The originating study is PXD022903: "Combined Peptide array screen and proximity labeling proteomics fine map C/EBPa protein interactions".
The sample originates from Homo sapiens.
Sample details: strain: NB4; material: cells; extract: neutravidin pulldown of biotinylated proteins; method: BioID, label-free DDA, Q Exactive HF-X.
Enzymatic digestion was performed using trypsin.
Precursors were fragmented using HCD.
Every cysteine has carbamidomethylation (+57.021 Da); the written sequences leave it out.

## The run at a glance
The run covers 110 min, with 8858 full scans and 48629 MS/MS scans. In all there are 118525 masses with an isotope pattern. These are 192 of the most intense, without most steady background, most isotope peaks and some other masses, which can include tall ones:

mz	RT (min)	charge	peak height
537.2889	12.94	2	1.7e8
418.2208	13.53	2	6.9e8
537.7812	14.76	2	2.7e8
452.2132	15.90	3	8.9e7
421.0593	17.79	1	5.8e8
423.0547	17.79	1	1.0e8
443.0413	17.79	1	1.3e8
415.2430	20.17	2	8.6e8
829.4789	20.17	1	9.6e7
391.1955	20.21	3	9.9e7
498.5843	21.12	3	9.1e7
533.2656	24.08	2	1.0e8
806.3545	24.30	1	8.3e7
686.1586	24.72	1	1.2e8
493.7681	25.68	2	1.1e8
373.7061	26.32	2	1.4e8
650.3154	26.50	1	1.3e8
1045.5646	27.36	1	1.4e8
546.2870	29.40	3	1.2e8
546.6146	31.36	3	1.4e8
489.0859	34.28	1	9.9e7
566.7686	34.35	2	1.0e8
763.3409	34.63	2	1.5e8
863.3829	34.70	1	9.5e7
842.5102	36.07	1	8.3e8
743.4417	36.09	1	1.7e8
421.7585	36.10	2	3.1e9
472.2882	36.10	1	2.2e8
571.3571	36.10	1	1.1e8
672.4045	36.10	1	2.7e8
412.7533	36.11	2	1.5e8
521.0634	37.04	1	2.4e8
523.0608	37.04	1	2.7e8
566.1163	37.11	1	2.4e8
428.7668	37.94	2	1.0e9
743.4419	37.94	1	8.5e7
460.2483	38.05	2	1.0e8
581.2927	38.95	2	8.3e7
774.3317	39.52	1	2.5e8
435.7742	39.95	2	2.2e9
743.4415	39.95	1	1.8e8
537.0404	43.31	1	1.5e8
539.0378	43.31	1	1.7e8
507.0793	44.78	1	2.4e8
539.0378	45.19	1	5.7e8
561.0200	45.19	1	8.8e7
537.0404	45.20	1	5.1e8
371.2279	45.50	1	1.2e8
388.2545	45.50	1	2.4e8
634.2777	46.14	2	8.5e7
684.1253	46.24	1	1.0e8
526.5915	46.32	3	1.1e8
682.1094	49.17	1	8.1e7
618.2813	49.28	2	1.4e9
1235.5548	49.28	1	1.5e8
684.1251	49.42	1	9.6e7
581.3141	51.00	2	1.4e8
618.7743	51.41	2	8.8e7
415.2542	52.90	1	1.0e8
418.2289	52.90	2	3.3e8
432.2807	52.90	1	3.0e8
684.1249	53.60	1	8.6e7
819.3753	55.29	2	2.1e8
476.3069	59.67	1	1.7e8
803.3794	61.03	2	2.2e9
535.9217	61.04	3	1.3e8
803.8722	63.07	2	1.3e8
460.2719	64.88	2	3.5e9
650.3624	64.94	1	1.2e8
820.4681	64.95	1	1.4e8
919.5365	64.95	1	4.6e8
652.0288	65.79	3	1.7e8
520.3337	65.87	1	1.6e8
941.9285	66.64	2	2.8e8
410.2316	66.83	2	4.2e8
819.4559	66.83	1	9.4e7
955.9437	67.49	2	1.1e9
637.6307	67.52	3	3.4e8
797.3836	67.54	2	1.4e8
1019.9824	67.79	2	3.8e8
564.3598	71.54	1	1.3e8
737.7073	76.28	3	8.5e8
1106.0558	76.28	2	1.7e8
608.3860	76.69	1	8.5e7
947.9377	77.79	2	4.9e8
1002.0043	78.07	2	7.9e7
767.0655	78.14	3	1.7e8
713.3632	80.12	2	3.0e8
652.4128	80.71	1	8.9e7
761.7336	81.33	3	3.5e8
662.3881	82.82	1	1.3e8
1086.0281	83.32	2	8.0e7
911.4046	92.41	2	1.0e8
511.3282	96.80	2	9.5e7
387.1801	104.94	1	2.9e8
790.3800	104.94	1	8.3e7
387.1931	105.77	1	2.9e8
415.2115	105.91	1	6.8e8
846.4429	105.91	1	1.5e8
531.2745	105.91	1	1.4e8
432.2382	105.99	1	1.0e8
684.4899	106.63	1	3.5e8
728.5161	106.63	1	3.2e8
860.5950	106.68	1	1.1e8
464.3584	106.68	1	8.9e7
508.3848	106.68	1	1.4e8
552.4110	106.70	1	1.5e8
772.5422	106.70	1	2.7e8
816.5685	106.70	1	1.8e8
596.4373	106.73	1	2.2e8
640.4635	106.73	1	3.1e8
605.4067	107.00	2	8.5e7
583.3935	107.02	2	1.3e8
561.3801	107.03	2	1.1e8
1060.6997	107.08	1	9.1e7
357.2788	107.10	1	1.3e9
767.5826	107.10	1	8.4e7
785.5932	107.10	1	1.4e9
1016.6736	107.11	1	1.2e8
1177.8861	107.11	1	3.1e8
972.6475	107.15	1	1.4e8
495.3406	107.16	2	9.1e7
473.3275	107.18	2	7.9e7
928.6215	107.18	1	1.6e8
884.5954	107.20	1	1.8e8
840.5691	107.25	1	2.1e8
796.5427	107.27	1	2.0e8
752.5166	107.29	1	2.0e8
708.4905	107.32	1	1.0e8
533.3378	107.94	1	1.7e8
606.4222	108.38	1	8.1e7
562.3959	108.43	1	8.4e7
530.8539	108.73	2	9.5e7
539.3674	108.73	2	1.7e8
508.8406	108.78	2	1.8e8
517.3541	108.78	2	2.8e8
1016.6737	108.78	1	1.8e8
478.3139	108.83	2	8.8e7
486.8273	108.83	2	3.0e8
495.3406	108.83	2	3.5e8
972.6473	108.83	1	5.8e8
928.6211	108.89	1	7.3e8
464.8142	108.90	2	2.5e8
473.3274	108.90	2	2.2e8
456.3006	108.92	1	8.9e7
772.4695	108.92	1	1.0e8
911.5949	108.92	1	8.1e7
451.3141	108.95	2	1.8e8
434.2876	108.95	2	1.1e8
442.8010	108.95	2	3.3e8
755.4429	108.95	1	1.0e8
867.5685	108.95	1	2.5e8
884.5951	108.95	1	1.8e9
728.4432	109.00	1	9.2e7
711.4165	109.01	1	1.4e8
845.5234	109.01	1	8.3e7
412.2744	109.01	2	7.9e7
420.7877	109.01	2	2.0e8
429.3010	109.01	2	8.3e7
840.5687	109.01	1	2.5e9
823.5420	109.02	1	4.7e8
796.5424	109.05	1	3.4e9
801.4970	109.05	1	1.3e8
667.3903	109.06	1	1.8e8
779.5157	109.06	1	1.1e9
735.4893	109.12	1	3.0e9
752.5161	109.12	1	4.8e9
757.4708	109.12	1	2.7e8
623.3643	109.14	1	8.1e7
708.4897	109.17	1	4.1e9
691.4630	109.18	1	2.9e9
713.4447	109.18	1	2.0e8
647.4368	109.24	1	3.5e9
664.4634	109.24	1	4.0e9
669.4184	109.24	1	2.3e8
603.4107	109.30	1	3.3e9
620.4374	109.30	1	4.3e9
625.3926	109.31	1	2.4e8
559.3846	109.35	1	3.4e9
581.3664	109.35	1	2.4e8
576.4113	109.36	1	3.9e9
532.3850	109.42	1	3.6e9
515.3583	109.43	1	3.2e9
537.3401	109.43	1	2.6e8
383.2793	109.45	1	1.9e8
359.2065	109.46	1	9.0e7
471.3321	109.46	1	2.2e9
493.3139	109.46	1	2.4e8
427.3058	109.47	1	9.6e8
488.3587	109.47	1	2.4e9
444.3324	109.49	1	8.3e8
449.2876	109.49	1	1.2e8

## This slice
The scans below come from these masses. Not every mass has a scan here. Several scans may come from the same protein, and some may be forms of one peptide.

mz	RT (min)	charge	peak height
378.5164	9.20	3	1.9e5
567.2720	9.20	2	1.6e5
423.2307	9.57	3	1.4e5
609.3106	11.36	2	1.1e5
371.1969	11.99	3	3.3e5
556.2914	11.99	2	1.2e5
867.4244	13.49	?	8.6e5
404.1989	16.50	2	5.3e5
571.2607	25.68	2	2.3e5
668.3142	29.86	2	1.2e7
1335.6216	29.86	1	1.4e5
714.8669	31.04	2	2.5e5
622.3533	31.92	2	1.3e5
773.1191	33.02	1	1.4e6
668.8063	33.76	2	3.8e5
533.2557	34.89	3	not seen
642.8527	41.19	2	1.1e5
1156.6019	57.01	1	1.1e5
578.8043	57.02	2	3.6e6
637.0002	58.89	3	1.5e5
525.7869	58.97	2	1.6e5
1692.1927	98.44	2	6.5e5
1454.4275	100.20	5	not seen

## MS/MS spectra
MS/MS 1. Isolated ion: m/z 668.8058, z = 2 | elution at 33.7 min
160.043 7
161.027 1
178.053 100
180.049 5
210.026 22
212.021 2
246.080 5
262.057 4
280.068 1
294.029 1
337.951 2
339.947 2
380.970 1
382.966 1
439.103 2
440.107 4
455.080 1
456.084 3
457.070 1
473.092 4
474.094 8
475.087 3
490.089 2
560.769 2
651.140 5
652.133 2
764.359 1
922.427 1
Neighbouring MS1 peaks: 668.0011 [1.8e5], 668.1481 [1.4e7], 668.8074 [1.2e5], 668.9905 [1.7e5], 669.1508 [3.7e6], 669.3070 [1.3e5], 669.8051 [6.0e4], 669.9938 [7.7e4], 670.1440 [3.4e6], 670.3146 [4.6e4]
Sequence: DTPTSAGPN[Deamidated]SFNK
Match probability: 25%
Also possible: DTPTSAGPNSFN[Deamidated]K (20%)
The doubt is over which residue is modified.
From: PEST proteolytic signal-containing nuclear protein (PCNP, Q8WW12), if the peptide is right
Fragment assignments (best match): 560.769 = y11^2+, 922.427 = y9, 764.359 = y7

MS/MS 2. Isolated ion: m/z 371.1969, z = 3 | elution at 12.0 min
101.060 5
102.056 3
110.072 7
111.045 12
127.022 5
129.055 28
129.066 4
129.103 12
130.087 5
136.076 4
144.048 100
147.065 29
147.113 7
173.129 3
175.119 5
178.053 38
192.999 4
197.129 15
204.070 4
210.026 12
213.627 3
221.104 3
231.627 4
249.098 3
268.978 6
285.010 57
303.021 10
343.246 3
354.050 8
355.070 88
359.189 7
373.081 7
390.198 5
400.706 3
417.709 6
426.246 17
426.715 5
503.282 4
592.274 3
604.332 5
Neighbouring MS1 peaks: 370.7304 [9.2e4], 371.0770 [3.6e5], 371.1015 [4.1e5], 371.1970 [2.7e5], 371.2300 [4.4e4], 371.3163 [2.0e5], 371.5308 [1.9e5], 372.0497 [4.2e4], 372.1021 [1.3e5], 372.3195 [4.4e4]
Sequence: QIEHTLNEK
Match probability: 90%
Also possible: none
From: cAMP-dependent protein kinase catalytic subunit alpha (PRKACA, P17612) (or a close relative)
Fragment assignments: 129.103 = y1-H2O, 110.072 = immonium H, 147.113 = y1, 426.715 = y7-H2O^2+, 130.087 = y1-NH3, 604.332 = y5, 390.198 = y3, 503.282 = y4, 102.056 = immonium E, 592.274 = b5-NH3

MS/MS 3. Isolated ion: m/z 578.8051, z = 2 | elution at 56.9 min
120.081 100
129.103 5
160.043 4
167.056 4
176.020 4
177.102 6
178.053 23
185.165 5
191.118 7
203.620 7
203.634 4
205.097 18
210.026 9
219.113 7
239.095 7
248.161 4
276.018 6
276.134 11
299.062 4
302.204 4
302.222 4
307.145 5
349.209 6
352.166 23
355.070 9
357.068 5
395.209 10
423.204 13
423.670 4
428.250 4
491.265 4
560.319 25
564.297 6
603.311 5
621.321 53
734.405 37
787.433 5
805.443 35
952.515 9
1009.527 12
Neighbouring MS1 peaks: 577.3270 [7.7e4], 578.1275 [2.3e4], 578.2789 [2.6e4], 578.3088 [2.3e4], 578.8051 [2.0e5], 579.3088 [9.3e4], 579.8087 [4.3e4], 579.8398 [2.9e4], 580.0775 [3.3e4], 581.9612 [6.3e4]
Sequence: FGFAIGSQTTK
Match probability: 99%
Also possible: none
From: PEST proteolytic signal-containing nuclear protein (PCNP, Q8WW12)
Fragment assignments: 120.081 = immonium F, 621.321 = y6, 734.405 = y7, 805.443 = y8, 352.166 = b3, 205.097 = b2, 423.204 = b4, 1009.527 = y10, 276.134 = GFA internal, 395.209 = a4, 952.515 = y9, 191.118 = FA-CO internal, 219.113 = FA internal, 564.297 = y5, 177.102 = a2, 349.209 = y3, 603.311 = y6-H2O, 787.433 = y8-H2O, 129.103 = y1-H2O, 248.161 = y2

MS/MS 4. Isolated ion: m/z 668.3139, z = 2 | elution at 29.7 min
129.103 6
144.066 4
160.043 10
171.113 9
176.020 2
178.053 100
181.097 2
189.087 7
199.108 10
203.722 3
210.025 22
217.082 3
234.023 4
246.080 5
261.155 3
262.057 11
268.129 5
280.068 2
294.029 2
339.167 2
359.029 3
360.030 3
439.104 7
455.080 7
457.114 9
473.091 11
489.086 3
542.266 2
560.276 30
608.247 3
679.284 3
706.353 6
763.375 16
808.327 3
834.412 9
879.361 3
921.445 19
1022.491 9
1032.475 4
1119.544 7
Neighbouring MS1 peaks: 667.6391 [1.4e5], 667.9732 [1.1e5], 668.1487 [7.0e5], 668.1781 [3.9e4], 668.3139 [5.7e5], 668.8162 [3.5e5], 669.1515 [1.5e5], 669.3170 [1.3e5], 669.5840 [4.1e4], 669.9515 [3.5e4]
Sequence: DTPTSAGPNSFNK
Match probability: 99%
Also possible: none
From: PEST proteolytic signal-containing nuclear protein (PCNP, Q8WW12)
Fragment assignments: 560.276 = y11^2+, 921.445 = y9, 763.375 = y7, 834.412 = y8, 1022.491 = y10, 1119.544 = y11, 189.087 = a2, 706.353 = y6, 129.103 = y1-H2O, 217.082 = b2, 261.155 = y2

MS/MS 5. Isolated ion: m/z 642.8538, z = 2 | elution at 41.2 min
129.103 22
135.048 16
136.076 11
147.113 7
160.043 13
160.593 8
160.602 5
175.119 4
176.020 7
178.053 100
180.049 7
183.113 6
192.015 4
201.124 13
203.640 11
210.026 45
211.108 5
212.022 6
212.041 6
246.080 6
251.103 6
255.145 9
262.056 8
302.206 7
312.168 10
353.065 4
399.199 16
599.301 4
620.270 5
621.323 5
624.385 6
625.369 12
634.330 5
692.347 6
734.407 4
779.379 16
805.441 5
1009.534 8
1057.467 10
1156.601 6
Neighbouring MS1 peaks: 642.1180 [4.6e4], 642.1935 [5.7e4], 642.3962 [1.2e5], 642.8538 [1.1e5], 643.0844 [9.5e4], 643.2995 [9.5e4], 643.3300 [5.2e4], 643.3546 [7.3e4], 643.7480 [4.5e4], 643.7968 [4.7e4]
Relative to scan 3, the neutral mass is about 128.10 Da heavier. Recurring here: that scan's y6, y7, y8 and y10.
Sequence: KFGFAIGSQTTK
Match probability: 90%
Also possible: none
From: PEST proteolytic signal-containing nuclear protein (PCNP, Q8WW12)
Fragment assignments: 129.103 = y1-H2O, 1009.534 = y10, 147.113 = y1, 1156.601 = y11, 805.441 = y8, 621.323 = y6, 734.407 = y7

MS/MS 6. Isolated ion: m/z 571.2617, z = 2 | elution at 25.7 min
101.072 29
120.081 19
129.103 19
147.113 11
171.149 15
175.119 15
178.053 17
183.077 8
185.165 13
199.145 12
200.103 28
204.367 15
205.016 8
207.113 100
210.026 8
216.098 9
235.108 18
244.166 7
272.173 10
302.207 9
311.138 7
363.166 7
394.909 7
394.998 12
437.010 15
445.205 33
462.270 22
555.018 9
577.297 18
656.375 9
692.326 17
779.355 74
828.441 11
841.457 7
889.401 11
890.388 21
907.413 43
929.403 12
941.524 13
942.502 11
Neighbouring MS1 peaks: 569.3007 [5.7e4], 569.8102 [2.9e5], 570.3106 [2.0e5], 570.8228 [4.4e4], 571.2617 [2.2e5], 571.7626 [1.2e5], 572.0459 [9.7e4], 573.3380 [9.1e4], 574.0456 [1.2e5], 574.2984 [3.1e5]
Sequence: SFQSDDSSLR
Match probability: 99%
Also possible: none
From: Mis18-binding protein 1 (MIS18BP1, Q6P0N0)
Fragment assignments: 207.113 = a2, 779.355 = y7, 907.413 = y8, 445.205 = y8-H2O^2+, 101.072 = immonium Q, 462.270 = y4, 890.388 = y8-NH3, 120.081 = immonium F, 235.108 = b2, 577.297 = y5, 692.326 = y6, 175.119 = y1, 889.401 = y8-H2O, 216.098 = QS internal, 363.166 = b3

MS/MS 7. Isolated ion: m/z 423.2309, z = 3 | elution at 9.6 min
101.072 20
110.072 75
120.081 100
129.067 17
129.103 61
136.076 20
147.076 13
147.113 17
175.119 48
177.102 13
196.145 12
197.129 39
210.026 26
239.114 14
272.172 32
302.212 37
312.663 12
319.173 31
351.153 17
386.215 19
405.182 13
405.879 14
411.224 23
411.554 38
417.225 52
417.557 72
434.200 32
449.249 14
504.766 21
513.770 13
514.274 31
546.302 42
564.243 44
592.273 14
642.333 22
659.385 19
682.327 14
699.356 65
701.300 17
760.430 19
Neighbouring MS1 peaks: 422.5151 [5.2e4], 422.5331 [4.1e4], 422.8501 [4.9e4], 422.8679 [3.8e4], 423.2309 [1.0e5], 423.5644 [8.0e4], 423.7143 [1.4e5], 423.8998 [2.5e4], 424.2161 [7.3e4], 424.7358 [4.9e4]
Against scan 2, the neutral mass is about 156.10 Da heavier. Shifted by that mass: scan 2's y3 to 546.302 (y4 here), y4 to 659.385 (y5 here), y5 to 760.430 (y6 here).
Sequence: QIEHTLNEKR
Match probability: 99%
Also possible: none
From: cAMP-dependent protein kinase catalytic subunit alpha (PRKACA, P17612) (or a close relative)
Fragment assignments: 110.072 = immonium H, 417.557 = precursor-NH3^3+, 417.225 = precursor-H2O^3+, 175.119 = y1, 546.302 = y4, 504.766 = y8-H2O^2+, 101.072 = a1, 760.430 = y6, 659.385 = y5, 449.249 = y7^2+, 592.273 = b5-NH3, 513.770 = y8^2+
Probable second peptide in the scan: FGQQNPR, charge 2, m/z 423.71; its peaks: 272.172 = y2, 386.215 = y3, 514.274 = y4, 642.333 = y5, 699.356 = y6

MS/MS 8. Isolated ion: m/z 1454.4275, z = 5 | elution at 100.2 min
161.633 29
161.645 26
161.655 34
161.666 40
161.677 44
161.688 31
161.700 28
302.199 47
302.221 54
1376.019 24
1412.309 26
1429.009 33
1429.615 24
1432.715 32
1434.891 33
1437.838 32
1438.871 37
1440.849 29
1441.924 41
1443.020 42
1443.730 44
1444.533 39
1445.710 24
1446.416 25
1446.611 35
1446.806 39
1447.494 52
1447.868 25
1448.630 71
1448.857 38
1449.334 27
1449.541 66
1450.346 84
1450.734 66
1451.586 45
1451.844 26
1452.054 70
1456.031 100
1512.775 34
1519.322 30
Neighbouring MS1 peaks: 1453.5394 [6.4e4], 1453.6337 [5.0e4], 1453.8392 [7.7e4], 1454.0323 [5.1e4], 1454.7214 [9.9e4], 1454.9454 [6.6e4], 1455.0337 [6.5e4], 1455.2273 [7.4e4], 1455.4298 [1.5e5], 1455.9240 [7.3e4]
Sequence: none found

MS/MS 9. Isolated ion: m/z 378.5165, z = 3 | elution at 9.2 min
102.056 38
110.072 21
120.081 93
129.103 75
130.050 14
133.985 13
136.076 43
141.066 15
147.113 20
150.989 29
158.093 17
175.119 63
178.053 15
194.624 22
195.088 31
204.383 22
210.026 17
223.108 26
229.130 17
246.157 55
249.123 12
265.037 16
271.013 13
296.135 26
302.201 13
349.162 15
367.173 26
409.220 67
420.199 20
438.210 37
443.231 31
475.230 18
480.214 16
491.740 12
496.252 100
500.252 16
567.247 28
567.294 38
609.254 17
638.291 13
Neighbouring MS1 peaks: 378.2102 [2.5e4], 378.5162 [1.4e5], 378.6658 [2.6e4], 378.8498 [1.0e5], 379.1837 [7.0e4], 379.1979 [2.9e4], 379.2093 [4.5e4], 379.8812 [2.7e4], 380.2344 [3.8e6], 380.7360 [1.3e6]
Sequence: GHTAAEASYAR
Match probability: 99%
Also possible: none
From: Unconventional myosin-Ig (MYO1G, B0I1T2)
Fragment assignments: 496.252 = y4, 409.220 = y3, 175.119 = y1, 246.157 = y2, 136.076 = immonium Y, 567.294 = y5, 102.056 = immonium E, 438.210 = b5, 195.088 = b2, 296.135 = b3, 367.173 = b4, 110.072 = immonium H, 420.199 = b5-H2O, 158.093 = y1-NH3, 229.130 = y2-NH3, 480.214 = b10^2+, 349.162 = b4-H2O, 638.291 = b7

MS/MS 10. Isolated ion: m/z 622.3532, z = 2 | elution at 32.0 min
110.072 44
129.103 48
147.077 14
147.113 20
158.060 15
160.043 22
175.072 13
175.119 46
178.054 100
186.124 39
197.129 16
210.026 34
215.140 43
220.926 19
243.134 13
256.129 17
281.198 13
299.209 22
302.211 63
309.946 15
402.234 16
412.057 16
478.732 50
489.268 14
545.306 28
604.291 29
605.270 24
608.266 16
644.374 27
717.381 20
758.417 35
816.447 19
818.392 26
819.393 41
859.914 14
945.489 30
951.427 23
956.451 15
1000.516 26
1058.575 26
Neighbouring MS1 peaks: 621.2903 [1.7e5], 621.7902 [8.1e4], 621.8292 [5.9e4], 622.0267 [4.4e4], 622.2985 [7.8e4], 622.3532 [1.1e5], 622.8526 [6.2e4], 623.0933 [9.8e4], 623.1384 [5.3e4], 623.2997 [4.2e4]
Sequence: GKIEVLDSPASK
Match probability: 90%
Also possible: none
From: NOP protein chaperone 1 (NOPCHAP1, Q8N5I9)
Fragment assignments: 129.103 = y1-H2O, 186.124 = b2, 945.489 = y9, 604.291 = y6, 1058.575 = y10, 299.209 = b3, 717.381 = y7, 147.113 = y1, 816.447 = y8, 256.129 = SPA internal, 402.234 = y4, 489.268 = y5, 281.198 = b3-H2O

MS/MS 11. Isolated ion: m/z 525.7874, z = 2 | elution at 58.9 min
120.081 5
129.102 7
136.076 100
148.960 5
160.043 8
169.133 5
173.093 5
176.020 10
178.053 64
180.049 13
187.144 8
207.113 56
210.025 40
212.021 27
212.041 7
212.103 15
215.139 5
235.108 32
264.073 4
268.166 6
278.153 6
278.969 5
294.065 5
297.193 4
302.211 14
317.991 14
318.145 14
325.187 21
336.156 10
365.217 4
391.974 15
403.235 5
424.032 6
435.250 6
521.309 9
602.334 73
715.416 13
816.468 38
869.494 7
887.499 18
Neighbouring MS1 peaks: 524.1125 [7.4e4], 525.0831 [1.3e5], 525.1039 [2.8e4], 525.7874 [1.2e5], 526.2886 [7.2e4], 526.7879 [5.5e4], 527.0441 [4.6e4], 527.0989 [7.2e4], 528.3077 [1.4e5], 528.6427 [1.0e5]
Sequence: YATLPNIMK
Match probability: 99%
Also possible: none
From: Electron transfer flavoprotein subunit beta (ETFB, P38117)
Fragment assignments: 136.076 = immonium Y, 602.334 = y5, 207.113 = a2, 816.468 = y7, 235.108 = b2, 325.187 = LPN internal, 887.499 = y8, 212.103 = PN internal, 318.145 = b3-H2O, 715.416 = y6, 336.156 = b3, 187.144 = TL-CO internal, 129.102 = y1-H2O, 869.494 = y8-H2O, 278.153 = y2, 435.250 = y8-H2O^2+, 215.139 = TL internal, 173.093 = AT internal

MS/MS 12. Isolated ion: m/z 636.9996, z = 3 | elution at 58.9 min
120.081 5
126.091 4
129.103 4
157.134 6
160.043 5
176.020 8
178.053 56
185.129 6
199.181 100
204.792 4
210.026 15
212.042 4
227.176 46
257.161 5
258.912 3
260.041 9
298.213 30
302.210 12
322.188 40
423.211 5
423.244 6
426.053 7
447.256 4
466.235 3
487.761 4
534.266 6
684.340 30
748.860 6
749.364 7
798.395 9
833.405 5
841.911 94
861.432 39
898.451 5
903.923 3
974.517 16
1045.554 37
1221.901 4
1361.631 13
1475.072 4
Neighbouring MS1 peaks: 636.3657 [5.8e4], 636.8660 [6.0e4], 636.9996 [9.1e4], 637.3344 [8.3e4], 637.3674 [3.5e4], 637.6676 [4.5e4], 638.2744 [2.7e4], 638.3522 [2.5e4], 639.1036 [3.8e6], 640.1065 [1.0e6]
Sequence: LISVEPRPEQPEPDFR
Match probability: 90%
Also possible: none
From: Unconventional myosin-Ig (MYO1G, B0I1T2)
Fragment assignments: 199.181 = a2, 841.911 = y14^2+, 227.176 = b2, 322.188 = y2, 684.340 = y11^2+, 798.395 = y13^2+, 749.364 = y12^2+ iso1, 748.860 = y12^2+, 534.266 = y4, 833.405 = y14-NH3^2+, 898.451 = y15^2+, 120.081 = immonium F
Probable second peptide in the scan: LIALGEENATLK, charge 2, m/z 636.37; its peaks: 298.213 = b3, 861.432 = y8, 974.517 = y9, 1045.554 = y10

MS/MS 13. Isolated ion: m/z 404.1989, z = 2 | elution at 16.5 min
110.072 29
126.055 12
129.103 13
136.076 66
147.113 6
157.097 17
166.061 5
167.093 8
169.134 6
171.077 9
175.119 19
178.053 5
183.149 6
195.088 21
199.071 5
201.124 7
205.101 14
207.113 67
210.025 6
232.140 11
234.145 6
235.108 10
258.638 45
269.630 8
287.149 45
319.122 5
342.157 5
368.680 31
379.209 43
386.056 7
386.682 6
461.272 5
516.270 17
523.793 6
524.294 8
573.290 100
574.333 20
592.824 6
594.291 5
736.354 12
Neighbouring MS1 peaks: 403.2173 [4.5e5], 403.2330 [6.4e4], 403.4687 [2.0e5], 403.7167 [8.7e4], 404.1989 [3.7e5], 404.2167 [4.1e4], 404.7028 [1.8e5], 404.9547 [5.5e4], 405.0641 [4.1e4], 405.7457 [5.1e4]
Sequence: AYGHFGR
Match probability: 99%
Also possible: none
From: S-adenosylmethionine synthase isoform type-2 (MAT2A, P31153)
Fragment assignments: 573.290 = y5, 207.113 = a2, 136.076 = immonium Y, 287.149 = y5^2+, 258.638 = y4^2+, 379.209 = y3, 368.680 = y6^2+, 110.072 = immonium H, 195.088 = GH internal, 175.119 = y1, 516.270 = y4, 736.354 = y6, 232.140 = y2, 235.108 = b2, 167.093 = GH-CO internal, 342.157 = GHF internal

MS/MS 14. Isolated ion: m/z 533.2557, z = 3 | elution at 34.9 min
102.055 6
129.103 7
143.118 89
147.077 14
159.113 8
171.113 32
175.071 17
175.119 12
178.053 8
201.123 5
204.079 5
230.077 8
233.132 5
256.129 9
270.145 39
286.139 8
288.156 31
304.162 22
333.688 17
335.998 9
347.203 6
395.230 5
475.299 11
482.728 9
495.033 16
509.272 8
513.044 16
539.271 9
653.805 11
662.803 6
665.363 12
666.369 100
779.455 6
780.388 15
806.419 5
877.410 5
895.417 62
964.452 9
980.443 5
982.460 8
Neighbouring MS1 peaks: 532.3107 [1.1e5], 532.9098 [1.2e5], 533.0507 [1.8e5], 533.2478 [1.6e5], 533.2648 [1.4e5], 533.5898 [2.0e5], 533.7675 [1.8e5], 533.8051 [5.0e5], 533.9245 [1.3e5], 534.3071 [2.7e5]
Sequence: unidentified

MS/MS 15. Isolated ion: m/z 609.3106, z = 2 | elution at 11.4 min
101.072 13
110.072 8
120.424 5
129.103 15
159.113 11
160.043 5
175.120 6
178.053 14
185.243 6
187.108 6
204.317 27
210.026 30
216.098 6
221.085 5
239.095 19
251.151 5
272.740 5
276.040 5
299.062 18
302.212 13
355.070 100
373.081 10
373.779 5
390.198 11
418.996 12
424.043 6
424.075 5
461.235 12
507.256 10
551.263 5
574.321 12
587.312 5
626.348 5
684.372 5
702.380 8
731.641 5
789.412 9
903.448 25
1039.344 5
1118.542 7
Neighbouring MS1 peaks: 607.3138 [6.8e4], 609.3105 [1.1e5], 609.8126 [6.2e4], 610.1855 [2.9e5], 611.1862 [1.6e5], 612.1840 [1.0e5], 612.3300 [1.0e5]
Sequence: VSQNSQLANEK
Match probability: 99%
Also possible: none
From: Rho-associated protein kinase 1 (ROCK1, Q13464)
Fragment assignments: 903.448 = y8, 129.103 = y1-H2O, 101.072 = immonium Q, 461.235 = y4, 574.321 = y5, 390.198 = y3, 159.113 = a2, 507.256 = y9-H2O^2+, 789.412 = y7, 702.380 = y6, 1118.542 = y10, 187.108 = b2, 684.372 = y6-H2O, 551.263 = y10-NH3^2+

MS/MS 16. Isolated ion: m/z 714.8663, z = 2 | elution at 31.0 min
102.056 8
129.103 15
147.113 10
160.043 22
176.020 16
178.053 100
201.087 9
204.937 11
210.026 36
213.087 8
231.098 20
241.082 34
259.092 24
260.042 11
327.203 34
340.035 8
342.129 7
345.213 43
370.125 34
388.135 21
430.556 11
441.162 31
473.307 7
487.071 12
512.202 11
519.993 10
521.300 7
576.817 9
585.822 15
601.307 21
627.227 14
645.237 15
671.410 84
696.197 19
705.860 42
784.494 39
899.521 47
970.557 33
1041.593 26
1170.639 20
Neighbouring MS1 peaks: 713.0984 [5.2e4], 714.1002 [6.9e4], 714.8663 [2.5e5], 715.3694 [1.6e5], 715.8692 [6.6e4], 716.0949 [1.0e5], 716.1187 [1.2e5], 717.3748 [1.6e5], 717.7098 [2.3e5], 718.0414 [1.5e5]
Sequence: EEEAADLPTKPTK
Match probability: 99%
Also possible: none
From: PEST proteolytic signal-containing nuclear protein (PCNP, Q8WW12)
Fragment assignments: 671.410 = y6, 899.521 = y8, 345.213 = y3, 705.860 = precursor-H2O^2+, 784.494 = y7, 327.203 = y3-H2O, 241.082 = b2-H2O, 370.125 = b3-H2O, 970.557 = y9, 441.162 = b4-H2O, 1041.593 = y10, 259.092 = b2, 388.135 = b3, 1170.639 = y11, 231.098 = a2, 645.237 = b6, 129.103 = y1-H2O, 585.822 = y11^2+, 627.227 = b6-H2O, 512.202 = b5-H2O, 147.113 = y1, 576.817 = y11-H2O^2+, 201.087 = EA internal, 102.056 = a1, 473.307 = y4, 521.300 = y10^2+

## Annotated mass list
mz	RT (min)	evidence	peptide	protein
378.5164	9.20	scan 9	GHTAAEASYAR	MYO1G
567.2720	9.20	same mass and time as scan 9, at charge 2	GHTAAEASYAR	MYO1G
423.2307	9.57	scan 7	QIEHTLNEKR	PRKACA (or a close relative)
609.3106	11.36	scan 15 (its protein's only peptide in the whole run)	VSQNSQLANEK	ROCK1 (rests on one peptide)
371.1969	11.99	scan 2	QIEHTLNEK	PRKACA (or a close relative)
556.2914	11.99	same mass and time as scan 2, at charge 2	QIEHTLNEK	PRKACA (or a close relative)
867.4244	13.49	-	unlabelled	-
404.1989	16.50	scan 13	AYGHFGR	MAT2A
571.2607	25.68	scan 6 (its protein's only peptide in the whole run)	SFQSDDSSLR	MIS18BP1 (rests on one peptide)
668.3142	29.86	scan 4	DTPTSAGPNSFNK	PCNP
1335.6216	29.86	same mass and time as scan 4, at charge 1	DTPTSAGPNSFNK	PCNP
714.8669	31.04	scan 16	EEEAADLPTKPTK	PCNP
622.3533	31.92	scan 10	GKIEVLDSPASK	NOPCHAP1
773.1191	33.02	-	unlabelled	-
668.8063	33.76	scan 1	DTPTSAGPN[Deamidated]SFNK (only a guess)	PCNP, if the peptide is right
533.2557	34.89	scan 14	unlabelled	-
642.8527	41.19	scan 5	KFGFAIGSQTTK	PCNP
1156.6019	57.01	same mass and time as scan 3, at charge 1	FGFAIGSQTTK	PCNP
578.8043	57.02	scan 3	FGFAIGSQTTK	PCNP
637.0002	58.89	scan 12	LISVEPRPEQPEPDFR	MYO1G
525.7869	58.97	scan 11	YATLPNIMK	ETFB
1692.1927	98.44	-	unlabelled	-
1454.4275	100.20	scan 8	unlabelled	-

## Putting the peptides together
- Scans 2 and 7: 2 peptides of cAMP-dependent protein kinase catalytic subunit alpha (PRKACA, P17612). These scans cover residues 85-94 of its 351 residues. Each could also come from a close relative.
- Scans 3, 4, 5 and 16: 4 peptides of PEST proteolytic signal-containing nuclear protein (PCNP, Q8WW12). These scans cover residues 55-67, 70-81 and 138-150 of its 178 residues. Scan 1 may belong here too.
- Scans 9 and 12: 2 peptides of Unconventional myosin-Ig (MYO1G, B0I1T2). These scans cover residues 342-352 and 990-1005 of its 1018 residues.